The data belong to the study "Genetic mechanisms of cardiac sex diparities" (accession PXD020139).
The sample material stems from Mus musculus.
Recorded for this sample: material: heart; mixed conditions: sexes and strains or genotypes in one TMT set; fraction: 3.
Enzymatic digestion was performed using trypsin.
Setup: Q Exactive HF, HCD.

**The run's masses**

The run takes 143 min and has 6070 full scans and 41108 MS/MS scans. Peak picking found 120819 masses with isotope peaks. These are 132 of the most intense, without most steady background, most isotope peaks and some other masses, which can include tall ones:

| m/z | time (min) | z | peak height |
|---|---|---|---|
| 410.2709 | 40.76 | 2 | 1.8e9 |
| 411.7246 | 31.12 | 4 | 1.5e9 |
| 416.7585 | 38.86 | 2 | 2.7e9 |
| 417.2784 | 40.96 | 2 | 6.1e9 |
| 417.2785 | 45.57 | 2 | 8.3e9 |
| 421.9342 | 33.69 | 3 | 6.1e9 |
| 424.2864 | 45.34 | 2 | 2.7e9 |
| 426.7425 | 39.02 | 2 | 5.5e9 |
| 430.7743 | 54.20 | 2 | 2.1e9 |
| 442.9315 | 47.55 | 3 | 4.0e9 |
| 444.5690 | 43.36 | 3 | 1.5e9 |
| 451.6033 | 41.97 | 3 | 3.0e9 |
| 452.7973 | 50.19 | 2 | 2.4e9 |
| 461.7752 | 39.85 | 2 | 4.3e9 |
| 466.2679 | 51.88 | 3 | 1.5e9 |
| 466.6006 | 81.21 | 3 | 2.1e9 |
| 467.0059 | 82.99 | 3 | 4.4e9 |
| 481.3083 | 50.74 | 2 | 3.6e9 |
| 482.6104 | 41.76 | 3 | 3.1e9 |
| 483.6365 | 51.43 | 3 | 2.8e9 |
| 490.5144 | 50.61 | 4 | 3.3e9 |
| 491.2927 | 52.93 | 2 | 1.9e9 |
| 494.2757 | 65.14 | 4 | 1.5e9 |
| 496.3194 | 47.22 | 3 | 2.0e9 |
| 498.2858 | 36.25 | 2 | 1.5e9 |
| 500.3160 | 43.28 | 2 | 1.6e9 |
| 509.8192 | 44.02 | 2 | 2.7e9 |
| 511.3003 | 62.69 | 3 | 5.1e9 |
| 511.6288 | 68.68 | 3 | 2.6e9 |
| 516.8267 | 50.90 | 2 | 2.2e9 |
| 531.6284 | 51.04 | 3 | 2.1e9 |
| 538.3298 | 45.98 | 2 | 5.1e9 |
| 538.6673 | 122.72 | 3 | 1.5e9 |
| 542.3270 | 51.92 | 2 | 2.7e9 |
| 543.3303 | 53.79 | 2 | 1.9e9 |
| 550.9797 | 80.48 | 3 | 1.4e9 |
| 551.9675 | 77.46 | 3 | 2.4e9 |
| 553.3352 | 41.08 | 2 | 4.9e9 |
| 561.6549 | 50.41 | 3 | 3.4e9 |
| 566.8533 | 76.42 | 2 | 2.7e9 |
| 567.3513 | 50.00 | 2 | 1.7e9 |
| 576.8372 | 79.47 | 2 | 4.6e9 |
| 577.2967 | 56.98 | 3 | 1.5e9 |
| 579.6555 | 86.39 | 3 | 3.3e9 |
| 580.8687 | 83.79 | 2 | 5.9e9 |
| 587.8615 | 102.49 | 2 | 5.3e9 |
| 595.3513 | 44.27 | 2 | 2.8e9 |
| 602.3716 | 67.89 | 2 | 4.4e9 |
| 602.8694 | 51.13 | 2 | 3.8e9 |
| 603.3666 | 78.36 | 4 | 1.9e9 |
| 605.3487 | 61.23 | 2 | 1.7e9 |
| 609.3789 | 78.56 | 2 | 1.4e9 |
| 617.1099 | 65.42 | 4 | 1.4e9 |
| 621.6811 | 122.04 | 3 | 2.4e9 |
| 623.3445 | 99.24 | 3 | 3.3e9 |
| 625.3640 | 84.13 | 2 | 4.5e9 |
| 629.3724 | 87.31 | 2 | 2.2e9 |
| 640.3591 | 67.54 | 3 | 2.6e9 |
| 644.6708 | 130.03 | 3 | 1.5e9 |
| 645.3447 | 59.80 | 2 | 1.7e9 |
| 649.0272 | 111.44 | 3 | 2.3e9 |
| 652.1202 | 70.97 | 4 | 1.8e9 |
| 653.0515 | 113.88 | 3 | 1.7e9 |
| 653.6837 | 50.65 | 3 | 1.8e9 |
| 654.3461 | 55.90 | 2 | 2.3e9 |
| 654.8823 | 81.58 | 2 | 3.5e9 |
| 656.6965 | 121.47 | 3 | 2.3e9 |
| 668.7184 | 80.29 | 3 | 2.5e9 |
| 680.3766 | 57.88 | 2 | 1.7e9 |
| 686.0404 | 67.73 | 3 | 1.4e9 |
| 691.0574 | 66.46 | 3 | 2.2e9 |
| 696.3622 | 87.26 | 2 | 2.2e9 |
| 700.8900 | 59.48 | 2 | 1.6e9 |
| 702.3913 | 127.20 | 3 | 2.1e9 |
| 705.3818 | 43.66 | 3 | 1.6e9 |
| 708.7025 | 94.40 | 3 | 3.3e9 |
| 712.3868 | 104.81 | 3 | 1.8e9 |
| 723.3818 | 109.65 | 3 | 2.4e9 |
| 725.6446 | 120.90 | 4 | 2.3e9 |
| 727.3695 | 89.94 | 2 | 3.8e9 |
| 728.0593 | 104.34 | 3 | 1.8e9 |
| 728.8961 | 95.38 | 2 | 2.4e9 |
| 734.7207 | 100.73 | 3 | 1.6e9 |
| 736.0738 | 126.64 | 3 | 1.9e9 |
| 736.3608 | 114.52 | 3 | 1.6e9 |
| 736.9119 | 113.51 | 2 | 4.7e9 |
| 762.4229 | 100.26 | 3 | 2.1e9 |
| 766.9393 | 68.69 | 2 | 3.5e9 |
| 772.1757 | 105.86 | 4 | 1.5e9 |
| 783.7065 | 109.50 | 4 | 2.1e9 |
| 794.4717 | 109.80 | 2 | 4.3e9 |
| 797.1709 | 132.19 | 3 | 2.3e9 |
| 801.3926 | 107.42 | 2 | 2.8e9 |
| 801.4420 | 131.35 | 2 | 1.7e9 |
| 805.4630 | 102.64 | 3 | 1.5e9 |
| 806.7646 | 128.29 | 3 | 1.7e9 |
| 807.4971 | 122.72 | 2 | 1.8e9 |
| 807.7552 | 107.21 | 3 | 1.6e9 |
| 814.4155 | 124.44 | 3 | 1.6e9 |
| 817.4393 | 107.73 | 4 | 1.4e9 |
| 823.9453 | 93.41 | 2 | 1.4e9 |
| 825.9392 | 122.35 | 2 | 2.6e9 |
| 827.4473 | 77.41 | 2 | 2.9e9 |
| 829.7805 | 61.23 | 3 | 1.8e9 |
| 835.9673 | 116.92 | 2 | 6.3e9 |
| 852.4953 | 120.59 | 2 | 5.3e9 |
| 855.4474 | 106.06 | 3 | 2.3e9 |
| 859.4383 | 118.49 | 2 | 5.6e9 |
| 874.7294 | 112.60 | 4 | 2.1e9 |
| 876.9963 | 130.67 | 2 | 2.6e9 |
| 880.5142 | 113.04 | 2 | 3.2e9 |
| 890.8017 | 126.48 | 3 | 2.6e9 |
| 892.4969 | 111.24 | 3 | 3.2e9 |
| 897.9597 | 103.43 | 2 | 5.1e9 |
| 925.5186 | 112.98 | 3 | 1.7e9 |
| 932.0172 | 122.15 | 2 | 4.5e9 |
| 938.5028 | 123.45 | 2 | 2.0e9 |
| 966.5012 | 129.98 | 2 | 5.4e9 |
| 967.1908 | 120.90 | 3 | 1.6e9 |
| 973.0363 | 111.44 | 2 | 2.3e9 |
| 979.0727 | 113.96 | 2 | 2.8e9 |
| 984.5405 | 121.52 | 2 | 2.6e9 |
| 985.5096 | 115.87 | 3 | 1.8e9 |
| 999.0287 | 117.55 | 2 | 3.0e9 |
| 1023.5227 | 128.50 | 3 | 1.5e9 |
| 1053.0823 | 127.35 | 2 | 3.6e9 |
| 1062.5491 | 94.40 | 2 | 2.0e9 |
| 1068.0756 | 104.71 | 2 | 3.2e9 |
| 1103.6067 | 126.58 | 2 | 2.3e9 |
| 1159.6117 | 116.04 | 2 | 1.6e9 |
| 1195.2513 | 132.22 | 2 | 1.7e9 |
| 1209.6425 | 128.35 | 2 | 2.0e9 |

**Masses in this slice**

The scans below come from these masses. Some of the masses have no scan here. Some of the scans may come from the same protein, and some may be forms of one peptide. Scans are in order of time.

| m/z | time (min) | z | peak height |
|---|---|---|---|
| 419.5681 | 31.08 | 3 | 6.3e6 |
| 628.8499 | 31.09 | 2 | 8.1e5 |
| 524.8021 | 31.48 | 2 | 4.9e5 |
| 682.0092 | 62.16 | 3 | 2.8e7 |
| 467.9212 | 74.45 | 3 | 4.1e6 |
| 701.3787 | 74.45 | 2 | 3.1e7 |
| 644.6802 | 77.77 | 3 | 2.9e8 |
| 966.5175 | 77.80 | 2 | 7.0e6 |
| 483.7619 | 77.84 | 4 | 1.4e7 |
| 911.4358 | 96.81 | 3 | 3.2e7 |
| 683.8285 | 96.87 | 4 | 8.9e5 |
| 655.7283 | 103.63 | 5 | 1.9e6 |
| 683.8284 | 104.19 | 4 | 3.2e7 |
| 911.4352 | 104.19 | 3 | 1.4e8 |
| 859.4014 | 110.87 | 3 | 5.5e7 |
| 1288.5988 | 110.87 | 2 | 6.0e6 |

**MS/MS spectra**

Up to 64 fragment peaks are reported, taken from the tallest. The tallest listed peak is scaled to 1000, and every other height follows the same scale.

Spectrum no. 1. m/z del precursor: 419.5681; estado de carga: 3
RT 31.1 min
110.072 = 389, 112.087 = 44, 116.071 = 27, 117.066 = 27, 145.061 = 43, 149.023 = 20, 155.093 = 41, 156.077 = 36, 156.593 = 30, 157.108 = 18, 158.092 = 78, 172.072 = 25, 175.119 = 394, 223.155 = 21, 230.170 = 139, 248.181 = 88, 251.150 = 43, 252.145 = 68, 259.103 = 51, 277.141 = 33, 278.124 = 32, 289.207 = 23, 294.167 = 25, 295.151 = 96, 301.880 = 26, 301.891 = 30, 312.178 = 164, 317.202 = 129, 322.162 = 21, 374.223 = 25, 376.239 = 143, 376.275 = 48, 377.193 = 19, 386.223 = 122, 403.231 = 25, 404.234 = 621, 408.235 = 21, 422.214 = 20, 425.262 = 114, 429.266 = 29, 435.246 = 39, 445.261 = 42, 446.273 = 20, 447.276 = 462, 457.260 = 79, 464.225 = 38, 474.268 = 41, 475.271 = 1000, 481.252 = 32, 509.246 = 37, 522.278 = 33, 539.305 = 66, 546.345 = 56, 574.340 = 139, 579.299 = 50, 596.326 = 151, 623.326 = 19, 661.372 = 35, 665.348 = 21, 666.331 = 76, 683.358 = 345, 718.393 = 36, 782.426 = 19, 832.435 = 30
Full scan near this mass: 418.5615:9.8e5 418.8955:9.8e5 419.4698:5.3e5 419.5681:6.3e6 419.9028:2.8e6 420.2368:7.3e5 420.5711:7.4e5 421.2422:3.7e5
Explained peaks:
- 110.072: H immonium
- 112.087: R-NH3 immonium
- 117.066: int. SG-CO
- 145.061: int. SG
- 156.593: y2(2+)
- 157.108: y1-H2O
- 158.092: y1-NH3
- 172.072: int. GN
- 175.119: y1
- 223.155: int. LH-CO
- 230.170: whole tag
- 251.150: int. LH
- 259.103: int. SGN
- 289.207: a1
- 294.167: y2-H2O
- 295.151: y2-NH3
- 312.178: y2
- 317.202: b1
- 376.239: a2
- 386.223: b2-H2O
- 404.234: b2
- 408.235: y3-NH3
- 422.214: int. GNLH
- 425.262: y3
- 447.276: a3
- 457.260: b3-H2O
- 475.271: b3
- 522.278: y4-NH3
- 539.305: y4
- 546.345: a4
- 574.340: b4
- 579.299: y5-NH3
- 596.326: y5
- 661.372: b5
- 665.348: y6-H2O
- 666.331: y6-NH3
- 683.358: y6
- 718.393: b6
- 782.426: y7
- 832.435: b7
Rank 1: (+229.16)-SSAVSGNLHR
ID confidence: 99%
Other candidates: nothing close

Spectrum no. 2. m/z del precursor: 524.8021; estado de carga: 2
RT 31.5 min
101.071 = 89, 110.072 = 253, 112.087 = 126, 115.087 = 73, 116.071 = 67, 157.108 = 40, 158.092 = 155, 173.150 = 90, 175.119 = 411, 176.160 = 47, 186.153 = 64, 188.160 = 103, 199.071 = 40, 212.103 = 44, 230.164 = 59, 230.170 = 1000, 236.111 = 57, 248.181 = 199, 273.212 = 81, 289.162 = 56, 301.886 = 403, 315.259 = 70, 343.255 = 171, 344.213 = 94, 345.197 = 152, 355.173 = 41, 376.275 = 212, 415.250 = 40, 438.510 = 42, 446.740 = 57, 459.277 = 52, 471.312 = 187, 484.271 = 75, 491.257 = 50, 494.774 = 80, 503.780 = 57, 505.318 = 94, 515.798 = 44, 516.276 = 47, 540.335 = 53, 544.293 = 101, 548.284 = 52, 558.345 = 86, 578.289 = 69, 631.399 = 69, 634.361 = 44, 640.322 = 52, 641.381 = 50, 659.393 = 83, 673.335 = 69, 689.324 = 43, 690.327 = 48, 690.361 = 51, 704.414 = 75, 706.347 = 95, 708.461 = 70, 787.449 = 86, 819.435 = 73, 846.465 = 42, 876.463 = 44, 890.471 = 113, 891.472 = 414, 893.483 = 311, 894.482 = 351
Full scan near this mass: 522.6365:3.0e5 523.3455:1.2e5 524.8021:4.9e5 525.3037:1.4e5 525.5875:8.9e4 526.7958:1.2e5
Explained peaks:
- 101.071: Q immonium
- 112.087: R-NH3 immonium
- 157.108: y1-H2O
- 158.092: y1-NH3
- 175.119: y1
- 230.170: whole tag
- 315.259: a1
- 343.255: b1
- 471.312: b2
- 491.257: y4
- 515.798: precursor-H2O(2+)
- 540.335: b3-H2O
- 558.345: b3
- 578.289: y5
- 631.399: a4
- 641.381: b4-H2O
- 659.393: b4
- 689.324: y6-NH3
- 706.347: y6
- 787.449: b5
Rank 1: (+229.16)-LQSTQSR
ID confidence: 99%
Other candidates: nothing close

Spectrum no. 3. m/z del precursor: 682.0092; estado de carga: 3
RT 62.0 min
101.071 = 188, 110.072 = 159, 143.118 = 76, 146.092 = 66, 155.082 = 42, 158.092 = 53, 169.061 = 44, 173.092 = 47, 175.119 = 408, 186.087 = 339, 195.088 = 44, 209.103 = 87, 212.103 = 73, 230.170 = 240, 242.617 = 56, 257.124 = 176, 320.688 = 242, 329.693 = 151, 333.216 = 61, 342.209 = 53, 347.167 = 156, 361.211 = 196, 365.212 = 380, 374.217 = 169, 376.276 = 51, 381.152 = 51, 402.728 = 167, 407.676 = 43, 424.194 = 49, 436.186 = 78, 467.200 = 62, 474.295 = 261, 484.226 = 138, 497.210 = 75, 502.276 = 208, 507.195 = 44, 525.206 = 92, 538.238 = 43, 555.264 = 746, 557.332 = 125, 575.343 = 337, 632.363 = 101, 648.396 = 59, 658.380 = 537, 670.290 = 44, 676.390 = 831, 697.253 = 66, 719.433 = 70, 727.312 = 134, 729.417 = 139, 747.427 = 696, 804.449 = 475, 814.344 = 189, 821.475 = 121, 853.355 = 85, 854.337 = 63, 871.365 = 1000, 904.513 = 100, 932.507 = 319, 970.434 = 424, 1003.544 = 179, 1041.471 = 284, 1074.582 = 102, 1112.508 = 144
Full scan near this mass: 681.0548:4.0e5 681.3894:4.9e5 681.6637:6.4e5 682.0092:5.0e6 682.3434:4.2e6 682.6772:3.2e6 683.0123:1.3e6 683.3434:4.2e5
Explained peaks:
- 101.071: Q immonium
- 110.072: H immonium
- 155.082: int. TA-H2O
- 158.092: y1-NH3
- 173.092: int. TA
- 175.119: y1
- 186.087: int. GQ
- 195.088: int. HG
- 209.103: int. AH
- 230.170: whole tag
- 242.617: y4(2+)
- 257.124: int. AGQ
- 333.216: a1
- 347.167: y3
- 361.211: b1
- 381.152: int. GDAH
- 407.676: y8(2+)
- 436.186: y9(2+)
- 467.200: y4-NH3
- 474.295: b2
- 484.226: y4
- 538.238: y5-NH3
- 555.264: y5
- 557.332: b3-H2O
- 575.343: b3
- 648.396: a4
- 658.380: b4-H2O
- 670.290: y6
- 676.390: b4
- 719.433: a5
- 727.312: y7
- 729.417: b5-H2O
- 747.427: b5
- 804.449: b6
- 814.344: y8
- 853.355: y9-H2O
- 854.337: y9-NH3
- 871.365: y9
- 904.513: a7
- 932.507: b7
- 970.434: y10
- 1003.544: b8
- 1041.471: y11
- 1074.582: b9
- 1112.508: y12
Rank 1: (+229.16)-MLTTAGQAAVGSGDAHGDR
ID confidence: 99%
Other candidates: nothing close

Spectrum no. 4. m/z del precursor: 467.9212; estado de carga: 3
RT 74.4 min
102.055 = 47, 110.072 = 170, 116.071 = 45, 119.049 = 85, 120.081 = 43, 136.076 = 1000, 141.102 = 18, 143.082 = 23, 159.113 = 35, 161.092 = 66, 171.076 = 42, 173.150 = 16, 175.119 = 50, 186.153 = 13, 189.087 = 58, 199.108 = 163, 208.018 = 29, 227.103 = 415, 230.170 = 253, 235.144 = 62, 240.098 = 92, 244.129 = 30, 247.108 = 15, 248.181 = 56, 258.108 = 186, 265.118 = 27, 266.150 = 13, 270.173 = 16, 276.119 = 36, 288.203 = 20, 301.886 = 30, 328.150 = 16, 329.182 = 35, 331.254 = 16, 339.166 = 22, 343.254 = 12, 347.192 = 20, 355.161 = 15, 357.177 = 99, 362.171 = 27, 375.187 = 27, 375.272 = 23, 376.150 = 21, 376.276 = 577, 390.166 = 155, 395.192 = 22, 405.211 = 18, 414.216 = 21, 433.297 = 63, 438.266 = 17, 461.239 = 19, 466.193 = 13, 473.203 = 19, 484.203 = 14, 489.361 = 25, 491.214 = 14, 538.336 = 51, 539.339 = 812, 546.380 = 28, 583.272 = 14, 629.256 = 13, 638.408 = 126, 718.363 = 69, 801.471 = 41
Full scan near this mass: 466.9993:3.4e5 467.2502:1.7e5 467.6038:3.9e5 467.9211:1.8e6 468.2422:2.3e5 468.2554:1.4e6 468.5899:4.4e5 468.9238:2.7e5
Explained peaks:
- 102.055: E immonium
- 136.076: Y immonium
- 161.092: a2
- 171.076: b2-H2O
- 189.087: b2
- 199.108: int. PE-CO
- 227.103: int. PE
- 230.170: whole tag
- 258.108: b3-H2O
- 270.173: y2(2+)
- 276.119: b3
- 347.192: a4
- 357.177: b4-H2O
- 375.187: b4
- 376.276: y1
- 390.166: int. PEY
- 539.339: y2
- 583.272: b6-H2O
- 638.408: y3
- 801.471: y4
Rank 1: TSSVPEYVYK(+229.16)
ID confidence: 99%
Other candidates: nothing close

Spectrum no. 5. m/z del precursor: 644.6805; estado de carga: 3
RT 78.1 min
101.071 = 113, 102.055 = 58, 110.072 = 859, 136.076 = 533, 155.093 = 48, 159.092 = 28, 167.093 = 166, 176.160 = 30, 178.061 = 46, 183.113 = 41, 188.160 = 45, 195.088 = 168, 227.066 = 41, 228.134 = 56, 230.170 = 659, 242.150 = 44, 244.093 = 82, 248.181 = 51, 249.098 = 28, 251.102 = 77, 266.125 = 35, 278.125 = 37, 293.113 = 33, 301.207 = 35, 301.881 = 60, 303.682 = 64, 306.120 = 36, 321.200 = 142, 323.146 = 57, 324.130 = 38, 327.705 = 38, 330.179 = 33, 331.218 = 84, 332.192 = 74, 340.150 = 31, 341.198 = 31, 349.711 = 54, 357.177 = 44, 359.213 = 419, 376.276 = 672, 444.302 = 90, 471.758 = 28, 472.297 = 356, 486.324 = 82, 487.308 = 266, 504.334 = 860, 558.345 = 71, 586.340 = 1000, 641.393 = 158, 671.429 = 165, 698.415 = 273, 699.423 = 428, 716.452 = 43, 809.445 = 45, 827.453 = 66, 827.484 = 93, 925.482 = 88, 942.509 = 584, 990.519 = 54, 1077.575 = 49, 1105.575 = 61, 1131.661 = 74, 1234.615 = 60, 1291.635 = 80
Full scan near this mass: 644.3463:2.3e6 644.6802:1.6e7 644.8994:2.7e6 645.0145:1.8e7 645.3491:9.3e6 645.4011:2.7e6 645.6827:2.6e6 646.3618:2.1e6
Explained peaks:
- 101.071: Q immonium
- 102.055: E immonium
- 110.072: H immonium
- 136.076: Y immonium
- 167.093: int. GH-CO
- 195.088: int. GH
- 228.134: int. IN
- 230.170: whole tag
- 242.150: int. LQ
- 244.093: int. QD
- 266.125: int. HQ
- 293.113: int. YE
- 306.120: int. EGH-H2O
- 321.200: y3(2+)
- 323.146: int. GHQ
- 324.130: int. EGH
- 331.218: a1
- 341.198: y4-NH3(2+)
- 349.711: y4(2+)
- 357.177: int. LQD
- 359.213: b1
- 376.276: y1
- 444.302: a2
- 472.297: b2
- 486.324: y2-H2O
- 487.308: y2-NH3
- 504.334: y2
- 558.345: a3
- 586.340: b3
- 641.393: y3
- 671.429: a4
- 698.415: y4
- 699.423: b4
- 809.445: y5-H2O
- 827.453: y5
- 827.484: b5
- 925.482: b6-NH3
- 942.509: b6
- 990.519: y6
- 1077.575: a7
- 1105.575: b7
- 1234.615: b8
- 1291.635: b9
Rank 1: (+229.16)-EINLQDYEGHQK(+229.16)
ID confidence: 99%
Other candidates: nothing close

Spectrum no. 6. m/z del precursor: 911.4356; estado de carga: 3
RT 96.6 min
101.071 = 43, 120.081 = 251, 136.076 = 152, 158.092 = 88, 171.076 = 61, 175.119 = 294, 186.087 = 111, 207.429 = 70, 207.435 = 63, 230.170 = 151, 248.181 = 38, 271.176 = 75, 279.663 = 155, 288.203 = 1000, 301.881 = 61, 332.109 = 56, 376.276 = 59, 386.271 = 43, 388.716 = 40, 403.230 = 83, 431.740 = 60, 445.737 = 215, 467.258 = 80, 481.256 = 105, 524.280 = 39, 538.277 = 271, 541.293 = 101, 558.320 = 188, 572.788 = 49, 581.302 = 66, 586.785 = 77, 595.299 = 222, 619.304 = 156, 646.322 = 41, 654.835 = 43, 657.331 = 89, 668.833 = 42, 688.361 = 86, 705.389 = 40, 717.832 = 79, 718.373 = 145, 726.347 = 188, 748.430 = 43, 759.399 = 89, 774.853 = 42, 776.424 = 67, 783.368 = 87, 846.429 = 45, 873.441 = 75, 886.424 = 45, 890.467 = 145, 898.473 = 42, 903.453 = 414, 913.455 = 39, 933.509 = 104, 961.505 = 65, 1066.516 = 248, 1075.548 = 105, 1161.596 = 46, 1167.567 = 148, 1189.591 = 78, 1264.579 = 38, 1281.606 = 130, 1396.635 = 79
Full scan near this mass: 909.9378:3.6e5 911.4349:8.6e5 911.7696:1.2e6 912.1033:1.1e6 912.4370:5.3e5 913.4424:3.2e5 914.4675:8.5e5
Explained peaks:
- 101.071: Q immonium
- 120.081: F immonium
- 136.076: Y immonium
- 158.092: y1-NH3
- 175.119: y1
- 186.087: int. AN
- 230.170: whole tag
- 271.176: y2-NH3
- 279.663: b3(2+)
- 288.203: y2
- 332.109: int. SED
- 386.271: b1
- 388.716: b5(2+)
- 403.230: y3
- 445.737: b6(2+)
- 481.256: b7(2+)
- 538.277: b8(2+)
- 541.293: b3-NH3
- 558.320: b3
- 586.785: b9-NH3(2+)
- 595.299: b9(2+)
- 619.304: y5
- 668.833: b10(2+)
- 688.361: b4-NH3
- 705.389: b4
- 717.832: b11-NH3(2+)
- 718.373: y6
- 726.347: b11(2+)
- 748.430: a5
- 759.399: b5-NH3
- 774.853: b12-NH3(2+)
- 776.424: b5
- 783.368: b12(2+)
- 846.429: y7
- 873.441: b6-NH3
- 886.424: y8-NH3
- 890.467: b6
- 903.453: y8
- 933.509: a7
- 961.505: b7
- 1066.516: y9
- 1075.548: b8
- 1161.596: a9
- 1167.567: y10
- 1189.591: b9
- 1264.579: y11-NH3
- 1281.606: y11
- 1396.635: y12
Rank 1: (+229.16)-RGDFANANNFDNTYGQVSEDLR
ID confidence: 99%
Other candidates: nothing close

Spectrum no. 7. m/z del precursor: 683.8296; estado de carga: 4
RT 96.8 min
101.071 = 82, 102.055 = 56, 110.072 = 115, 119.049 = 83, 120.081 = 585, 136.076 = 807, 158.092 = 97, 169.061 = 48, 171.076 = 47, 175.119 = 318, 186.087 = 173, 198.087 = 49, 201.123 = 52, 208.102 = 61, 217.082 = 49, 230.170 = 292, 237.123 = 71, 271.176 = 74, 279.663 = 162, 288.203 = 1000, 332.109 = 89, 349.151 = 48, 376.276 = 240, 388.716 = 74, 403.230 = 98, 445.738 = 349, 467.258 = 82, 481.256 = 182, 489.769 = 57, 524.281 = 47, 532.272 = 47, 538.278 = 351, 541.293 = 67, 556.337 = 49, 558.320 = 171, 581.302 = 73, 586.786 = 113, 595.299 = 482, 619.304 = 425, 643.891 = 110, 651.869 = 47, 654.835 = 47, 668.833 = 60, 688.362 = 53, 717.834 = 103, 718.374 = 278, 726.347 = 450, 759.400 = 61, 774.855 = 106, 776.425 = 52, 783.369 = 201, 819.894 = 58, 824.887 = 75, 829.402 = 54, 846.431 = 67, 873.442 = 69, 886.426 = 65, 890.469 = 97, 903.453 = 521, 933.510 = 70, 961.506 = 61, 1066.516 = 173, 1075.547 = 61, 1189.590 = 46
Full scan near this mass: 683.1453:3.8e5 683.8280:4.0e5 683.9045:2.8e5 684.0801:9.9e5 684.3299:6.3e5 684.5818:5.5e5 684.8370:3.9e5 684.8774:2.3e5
The same neutral mass as scan 6, at another charge and at about the same time. Recurring here: scan 6's y1, y2, y3, y5, y6, y7, y8 and y9.
Explained peaks:
- 101.071: Q immonium
- 102.055: E immonium
- 120.081: F immonium
- 136.076: Y immonium
- 158.092: y1-NH3
- 175.119: y1
- 186.087: int. AN
- 217.082: int. SE
- 230.170: whole tag
- 271.176: y2-NH3
- 279.663: b3(2+)
- 288.203: y2
- 332.109: int. SED
- 349.151: int. YGQ
- 388.716: b5(2+)
- 403.230: y3
- 445.738: b6(2+)
- 481.256: b7(2+)
- 532.272: y4
- 538.278: b8(2+)
- 541.293: b3-NH3
- 558.320: b3
- 586.786: b9-NH3(2+)
- 595.299: b9(2+)
- 619.304: y5
- 668.833: b10(2+)
- 688.362: b4-NH3
- 717.834: b11-NH3(2+)
- 718.374: y6
- 726.347: b11(2+)
- 759.400: b5-NH3
- 774.855: b12-NH3(2+)
- 776.425: b5
- 783.369: b12(2+)
- 824.887: b13-H2O(2+)
- 829.402: y7-NH3
- 846.431: y7
- 873.442: b6-NH3
- 886.426: y8-NH3
- 890.469: b6
- 903.453: y8
- 933.510: a7
- 961.506: b7
- 1066.516: y9
- 1075.547: b8
- 1189.590: b9
Rank 1: (+229.16)-RGDFANANNFDNTYGQVSEDLR
ID confidence: 99%
Other candidates: nothing close

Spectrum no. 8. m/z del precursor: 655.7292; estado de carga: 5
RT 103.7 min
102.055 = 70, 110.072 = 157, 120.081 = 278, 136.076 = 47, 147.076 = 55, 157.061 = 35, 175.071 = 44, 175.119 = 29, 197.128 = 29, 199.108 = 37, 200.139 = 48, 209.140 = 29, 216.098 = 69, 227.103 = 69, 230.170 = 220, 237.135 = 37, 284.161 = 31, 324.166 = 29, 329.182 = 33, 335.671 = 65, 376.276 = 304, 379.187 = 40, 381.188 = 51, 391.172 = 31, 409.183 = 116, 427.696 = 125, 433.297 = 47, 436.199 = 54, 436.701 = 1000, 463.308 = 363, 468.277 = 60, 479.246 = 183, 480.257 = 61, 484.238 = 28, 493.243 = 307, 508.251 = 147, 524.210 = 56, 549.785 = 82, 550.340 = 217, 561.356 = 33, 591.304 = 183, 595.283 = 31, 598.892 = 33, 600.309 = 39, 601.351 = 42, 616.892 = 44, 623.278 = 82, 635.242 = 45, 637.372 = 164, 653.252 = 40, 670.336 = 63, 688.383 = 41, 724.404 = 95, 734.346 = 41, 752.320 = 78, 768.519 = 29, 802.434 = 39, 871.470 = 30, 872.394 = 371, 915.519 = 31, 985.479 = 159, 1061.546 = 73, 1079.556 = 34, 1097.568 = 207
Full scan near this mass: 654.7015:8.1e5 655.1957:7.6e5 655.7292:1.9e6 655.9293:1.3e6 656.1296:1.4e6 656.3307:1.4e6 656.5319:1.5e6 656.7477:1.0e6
Explained peaks:
- 102.055: E immonium
- 110.072: H immonium
- 120.081: F immonium
- 147.076: int. SS-CO
- 157.061: int. SS-H2O
- 175.071: int. SS
- 197.128: int. VP
- 199.108: int. PE-CO
- 209.140: int. HV-CO
- 216.098: int. TN
- 227.103: int. PE
- 230.170: whole tag
- 237.135: int. HV
- 324.166: int. SHV
- 329.182: int. LTN
- 335.671: b4(2+)
- 376.276: y1
- 379.187: b5(2+)
- 409.183: int. PSSH
- 427.696: b6-H2O(2+)
- 436.701: b6(2+)
- 463.308: y2
- 468.277: b2
- 484.238: b7-H2O(2+)
- 493.243: b7(2+)
- 508.251: int. PSSHV
- 549.785: b8(2+)
- 550.340: y3
- 591.304: b9-H2O(2+)
- 600.309: b9(2+)
- 637.372: y4
- 670.336: b4
- 724.404: y5
- 871.470: y6
- 872.394: b6
- 985.479: b7
- 1079.556: y8-H2O
- 1097.568: y8
Rank 1: (+229.16)-THSDSDILTNIEDPSSHVPEFSSSSK(+229.16)
ID confidence: 99%
Other candidates: nothing close

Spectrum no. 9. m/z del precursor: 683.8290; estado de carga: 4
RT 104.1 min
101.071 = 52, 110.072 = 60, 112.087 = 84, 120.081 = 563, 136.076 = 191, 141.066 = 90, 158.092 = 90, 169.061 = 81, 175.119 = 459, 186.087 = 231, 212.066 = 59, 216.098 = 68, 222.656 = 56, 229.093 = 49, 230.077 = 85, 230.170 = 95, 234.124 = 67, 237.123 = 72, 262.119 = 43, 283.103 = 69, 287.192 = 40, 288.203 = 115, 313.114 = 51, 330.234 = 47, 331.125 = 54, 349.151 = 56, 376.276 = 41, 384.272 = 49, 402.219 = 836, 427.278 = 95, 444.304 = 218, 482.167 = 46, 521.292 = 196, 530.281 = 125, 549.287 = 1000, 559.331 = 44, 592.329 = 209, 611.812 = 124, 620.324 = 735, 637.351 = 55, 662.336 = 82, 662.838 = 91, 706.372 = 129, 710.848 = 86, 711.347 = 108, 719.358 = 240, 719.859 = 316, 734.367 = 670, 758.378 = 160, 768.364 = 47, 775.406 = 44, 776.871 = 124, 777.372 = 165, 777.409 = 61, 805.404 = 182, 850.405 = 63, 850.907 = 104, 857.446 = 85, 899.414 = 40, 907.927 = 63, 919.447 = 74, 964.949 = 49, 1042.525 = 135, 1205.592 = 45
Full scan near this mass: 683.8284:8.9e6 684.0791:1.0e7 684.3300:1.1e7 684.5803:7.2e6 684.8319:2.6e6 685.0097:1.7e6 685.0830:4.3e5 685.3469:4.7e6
Explained peaks:
- 101.071: Q immonium
- 112.087: R-NH3 immonium
- 120.081: F immonium
- 136.076: Y immonium
- 158.092: y1-NH3
- 175.119: y1
- 186.087: int. AN
- 216.098: int. NT
- 222.656: y3(2+)
- 229.093: int. NN
- 230.077: int. DN
- 230.170: whole tag
- 234.124: int. NF-CO
- 262.119: int. NF
- 287.192: b1
- 313.114: int. DNT-H2O
- 331.125: int. DNT
- 349.151: int. YGQ
- 402.219: b2
- 427.278: y3-NH3
- 444.304: y3
- 521.292: a3
- 530.281: y9(2+)
- 549.287: b3
- 559.331: y4
- 592.329: a4
- 611.812: y10(2+)
- 620.324: b4
- 662.336: y11(2+)
- 662.838: y11(2+) isotope
- 706.372: a5
- 710.848: y12-NH3(2+)
- 711.347: y12-NH3(2+) isotope
- 719.358: y12(2+)
- 719.859: y12(2+) isotope
- 734.367: b5
- 758.378: y6-NH3
- 768.364: y13-NH3(2+)
- 775.406: y6
- 776.871: y13(2+)
- 777.372: y13(2+) isotope
- 777.409: a6
- 805.404: b6
- 850.405: y14(2+)
- 850.907: y14(2+) isotope
- 857.446: y7-NH3
- 919.447: b7
- 1042.525: y9-NH3
- 1205.592: y10-NH3
Rank 1: (+229.16)-GDFANANNFDNTYGQVSEDLRR
ID confidence: 99%
Other candidates: nothing close

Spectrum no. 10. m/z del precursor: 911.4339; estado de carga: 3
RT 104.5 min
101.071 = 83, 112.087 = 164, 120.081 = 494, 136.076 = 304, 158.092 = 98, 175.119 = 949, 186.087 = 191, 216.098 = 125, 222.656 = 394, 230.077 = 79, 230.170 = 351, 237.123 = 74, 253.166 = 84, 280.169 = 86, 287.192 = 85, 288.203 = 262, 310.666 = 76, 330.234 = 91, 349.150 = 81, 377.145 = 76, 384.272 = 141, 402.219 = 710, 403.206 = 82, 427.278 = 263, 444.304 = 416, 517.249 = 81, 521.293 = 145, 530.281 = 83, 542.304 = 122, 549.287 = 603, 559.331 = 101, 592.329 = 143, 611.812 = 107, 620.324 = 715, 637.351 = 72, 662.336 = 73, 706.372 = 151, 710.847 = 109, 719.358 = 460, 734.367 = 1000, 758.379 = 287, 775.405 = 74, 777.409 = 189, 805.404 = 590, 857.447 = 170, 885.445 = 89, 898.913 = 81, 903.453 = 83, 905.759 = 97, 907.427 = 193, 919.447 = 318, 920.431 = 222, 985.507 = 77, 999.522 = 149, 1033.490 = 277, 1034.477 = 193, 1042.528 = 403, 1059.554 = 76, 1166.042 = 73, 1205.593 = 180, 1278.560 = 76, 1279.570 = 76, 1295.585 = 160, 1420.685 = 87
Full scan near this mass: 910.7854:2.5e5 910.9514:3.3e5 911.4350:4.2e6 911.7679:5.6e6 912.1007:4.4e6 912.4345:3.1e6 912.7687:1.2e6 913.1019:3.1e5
Same neutral mass as scan 9, at another charge and at about the same time. The peaks in common include that scan's y3, y3(2+), y4, y6, y9(2+), y10(2+), y11(2+) and y12(2+).
Explained peaks:
- 101.071: Q immonium
- 112.087: R-NH3 immonium
- 120.081: F immonium
- 136.076: Y immonium
- 158.092: y1-NH3
- 175.119: y1
- 186.087: int. AN
- 216.098: int. NT
- 222.656: y3(2+)
- 230.077: int. DN
- 230.170: whole tag
- 280.169: y4(2+)
- 287.192: b1
- 349.150: int. YGQ
- 377.145: int. NFD
- 402.219: b2
- 427.278: y3-NH3
- 444.304: y3
- 521.293: a3
- 530.281: y9(2+)
- 542.304: y4-NH3
- 549.287: b3
- 559.331: y4
- 592.329: a4
- 611.812: y10(2+)
- 620.324: b4
- 662.336: y11(2+)
- 706.372: a5
- 710.847: y12-NH3(2+)
- 719.358: y12(2+)
- 734.367: b5
- 758.379: y6-NH3
- 775.405: y6
- 777.409: a6
- 805.404: b6
- 857.447: y7-NH3
- 898.913: y15-NH3(2+)
- 905.759: precursor-NH3(3+)
- 907.427: y15(2+)
- 919.447: b7
- 985.507: y8-NH3
- 1033.490: b8
- 1042.528: y9-NH3
- 1059.554: y9
- 1166.042: y20(2+)
- 1205.593: y10-NH3
- 1278.560: b10-NH3
- 1279.570: b10-NH3 isotope
- 1295.585: b10
- 1420.685: y12-NH3
Rank 1: (+229.16)-GDFANANNFDNTYGQVSEDLRR
ID confidence: 99%
Other candidates: nothing close

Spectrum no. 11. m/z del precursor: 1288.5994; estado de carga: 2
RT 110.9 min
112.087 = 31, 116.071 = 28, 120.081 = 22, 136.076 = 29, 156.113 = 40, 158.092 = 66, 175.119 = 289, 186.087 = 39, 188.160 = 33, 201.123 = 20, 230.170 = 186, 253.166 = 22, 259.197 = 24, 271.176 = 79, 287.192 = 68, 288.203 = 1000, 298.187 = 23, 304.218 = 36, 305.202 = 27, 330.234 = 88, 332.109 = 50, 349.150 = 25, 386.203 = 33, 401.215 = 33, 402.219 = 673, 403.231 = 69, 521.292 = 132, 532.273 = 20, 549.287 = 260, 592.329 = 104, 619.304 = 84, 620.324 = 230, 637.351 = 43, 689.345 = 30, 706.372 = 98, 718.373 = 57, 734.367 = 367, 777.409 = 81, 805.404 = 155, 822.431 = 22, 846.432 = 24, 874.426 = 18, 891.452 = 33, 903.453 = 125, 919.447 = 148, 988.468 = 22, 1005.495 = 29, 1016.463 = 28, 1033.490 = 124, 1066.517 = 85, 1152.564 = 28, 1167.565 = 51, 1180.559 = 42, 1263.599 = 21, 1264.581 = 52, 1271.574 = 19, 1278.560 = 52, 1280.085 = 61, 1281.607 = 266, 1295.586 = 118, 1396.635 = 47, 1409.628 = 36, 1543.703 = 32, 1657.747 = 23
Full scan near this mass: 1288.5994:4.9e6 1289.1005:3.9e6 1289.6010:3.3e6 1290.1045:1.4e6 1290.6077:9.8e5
Against scan 10, this peptide measures about 156.10 Da lighter. Recurring here: that scan's b3, b4, b5, b6, b7, b8, b10 and y1. Moved by the same mass: that scan's y3 to 288.203 (y2 here), y4 to 403.231 (y3 here), y6 to 619.304 (y5 here), y9 to 903.453 (y8 here).
Explained peaks:
- 112.087: R-NH3 immonium
- 120.081: F immonium
- 136.076: Y immonium
- 158.092: y1-NH3
- 175.119: y1
- 186.087: int. AN
- 230.170: whole tag
- 259.197: a1
- 271.176: y2-NH3
- 287.192: b1
- 288.203: y2
- 332.109: int. SED
- 349.150: int. YGQ
- 386.203: y3-NH3
- 402.219: b2
- 403.231: y3
- 521.292: a3
- 532.273: y4
- 549.287: b3
- 592.329: a4
- 619.304: y5
- 620.324: b4
- 706.372: a5
- 718.373: y6
- 734.367: b5
- 777.409: a6
- 805.404: b6
- 846.432: y7
- 891.452: a7
- 903.453: y8
- 919.447: b7
- 1005.495: a8
- 1016.463: b8-NH3
- 1033.490: b8
- 1066.517: y9
- 1152.564: a9
- 1167.565: y10
- 1180.559: b9
- 1263.599: y11-H2O
- 1264.581: y11-NH3
- 1278.560: b10-NH3
- 1280.085: precursor-NH3(2+)
- 1281.607: y11
- 1295.586: b10
- 1396.635: y12
- 1409.628: b11
- 1543.703: y13
- 1657.747: y14
Rank 1: (+229.16)-GDFANANNFDNTYGQVSEDLR
ID confidence: 99%
Other candidates: nothing close

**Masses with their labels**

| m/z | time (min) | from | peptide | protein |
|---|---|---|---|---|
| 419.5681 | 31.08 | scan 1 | (+229.16)-SSAVSGNLHR | Pkp2 |
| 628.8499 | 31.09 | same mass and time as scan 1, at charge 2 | (+229.16)-SSAVSGNLHR | Pkp2 |
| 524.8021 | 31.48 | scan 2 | (+229.16)-LQSTQSR | Pkp2 |
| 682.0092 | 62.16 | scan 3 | (+229.16)-MLTTAGQAAVGSGDAHGDR | Pkp2 |
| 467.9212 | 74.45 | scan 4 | TSSVPEYVYK(+229.16) | Pkp2 |
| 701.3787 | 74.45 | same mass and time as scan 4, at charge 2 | TSSVPEYVYK(+229.16) | Pkp2 |
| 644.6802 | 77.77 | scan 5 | (+229.16)-EINLQDYEGHQK(+229.16) | Fga |
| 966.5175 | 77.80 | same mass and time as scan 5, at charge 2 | (+229.16)-EINLQDYEGHQK(+229.16) | Fga |
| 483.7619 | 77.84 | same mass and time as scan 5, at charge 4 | (+229.16)-EINLQDYEGHQK(+229.16) | Fga |
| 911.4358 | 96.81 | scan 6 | (+229.16)-RGDFANANNFDNTYGQVSEDLR | Fga |
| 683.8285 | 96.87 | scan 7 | (+229.16)-RGDFANANNFDNTYGQVSEDLR | Fga |
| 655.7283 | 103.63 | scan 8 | (+229.16)-THSDSDILTNIEDPSSHVPEFSSSSK(+229.16) | Fga |
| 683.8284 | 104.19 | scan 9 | (+229.16)-GDFANANNFDNTYGQVSEDLRR | Fga |
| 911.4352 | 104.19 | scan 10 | (+229.16)-GDFANANNFDNTYGQVSEDLRR | Fga |
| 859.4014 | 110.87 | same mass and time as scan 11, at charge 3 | (+229.16)-GDFANANNFDNTYGQVSEDLR | Fga |
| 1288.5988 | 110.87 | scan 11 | (+229.16)-GDFANANNFDNTYGQVSEDLR | Fga |

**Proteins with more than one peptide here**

- Scans 1, 2, 3 and 4: 4 peptides of Plakophilin-2 (Pkp2, Q9CQ73). These scans cover residues 70-89, 249-255 and 276-294 of its 795 residues.
- Scans 5, 6, 7, 8, 9, 10 and 11: 5 peptides of Fibrinogen alpha chain (Fga, E9PV24). These scans cover residues 115-137, 192-203 and 486-511 of its 789 residues.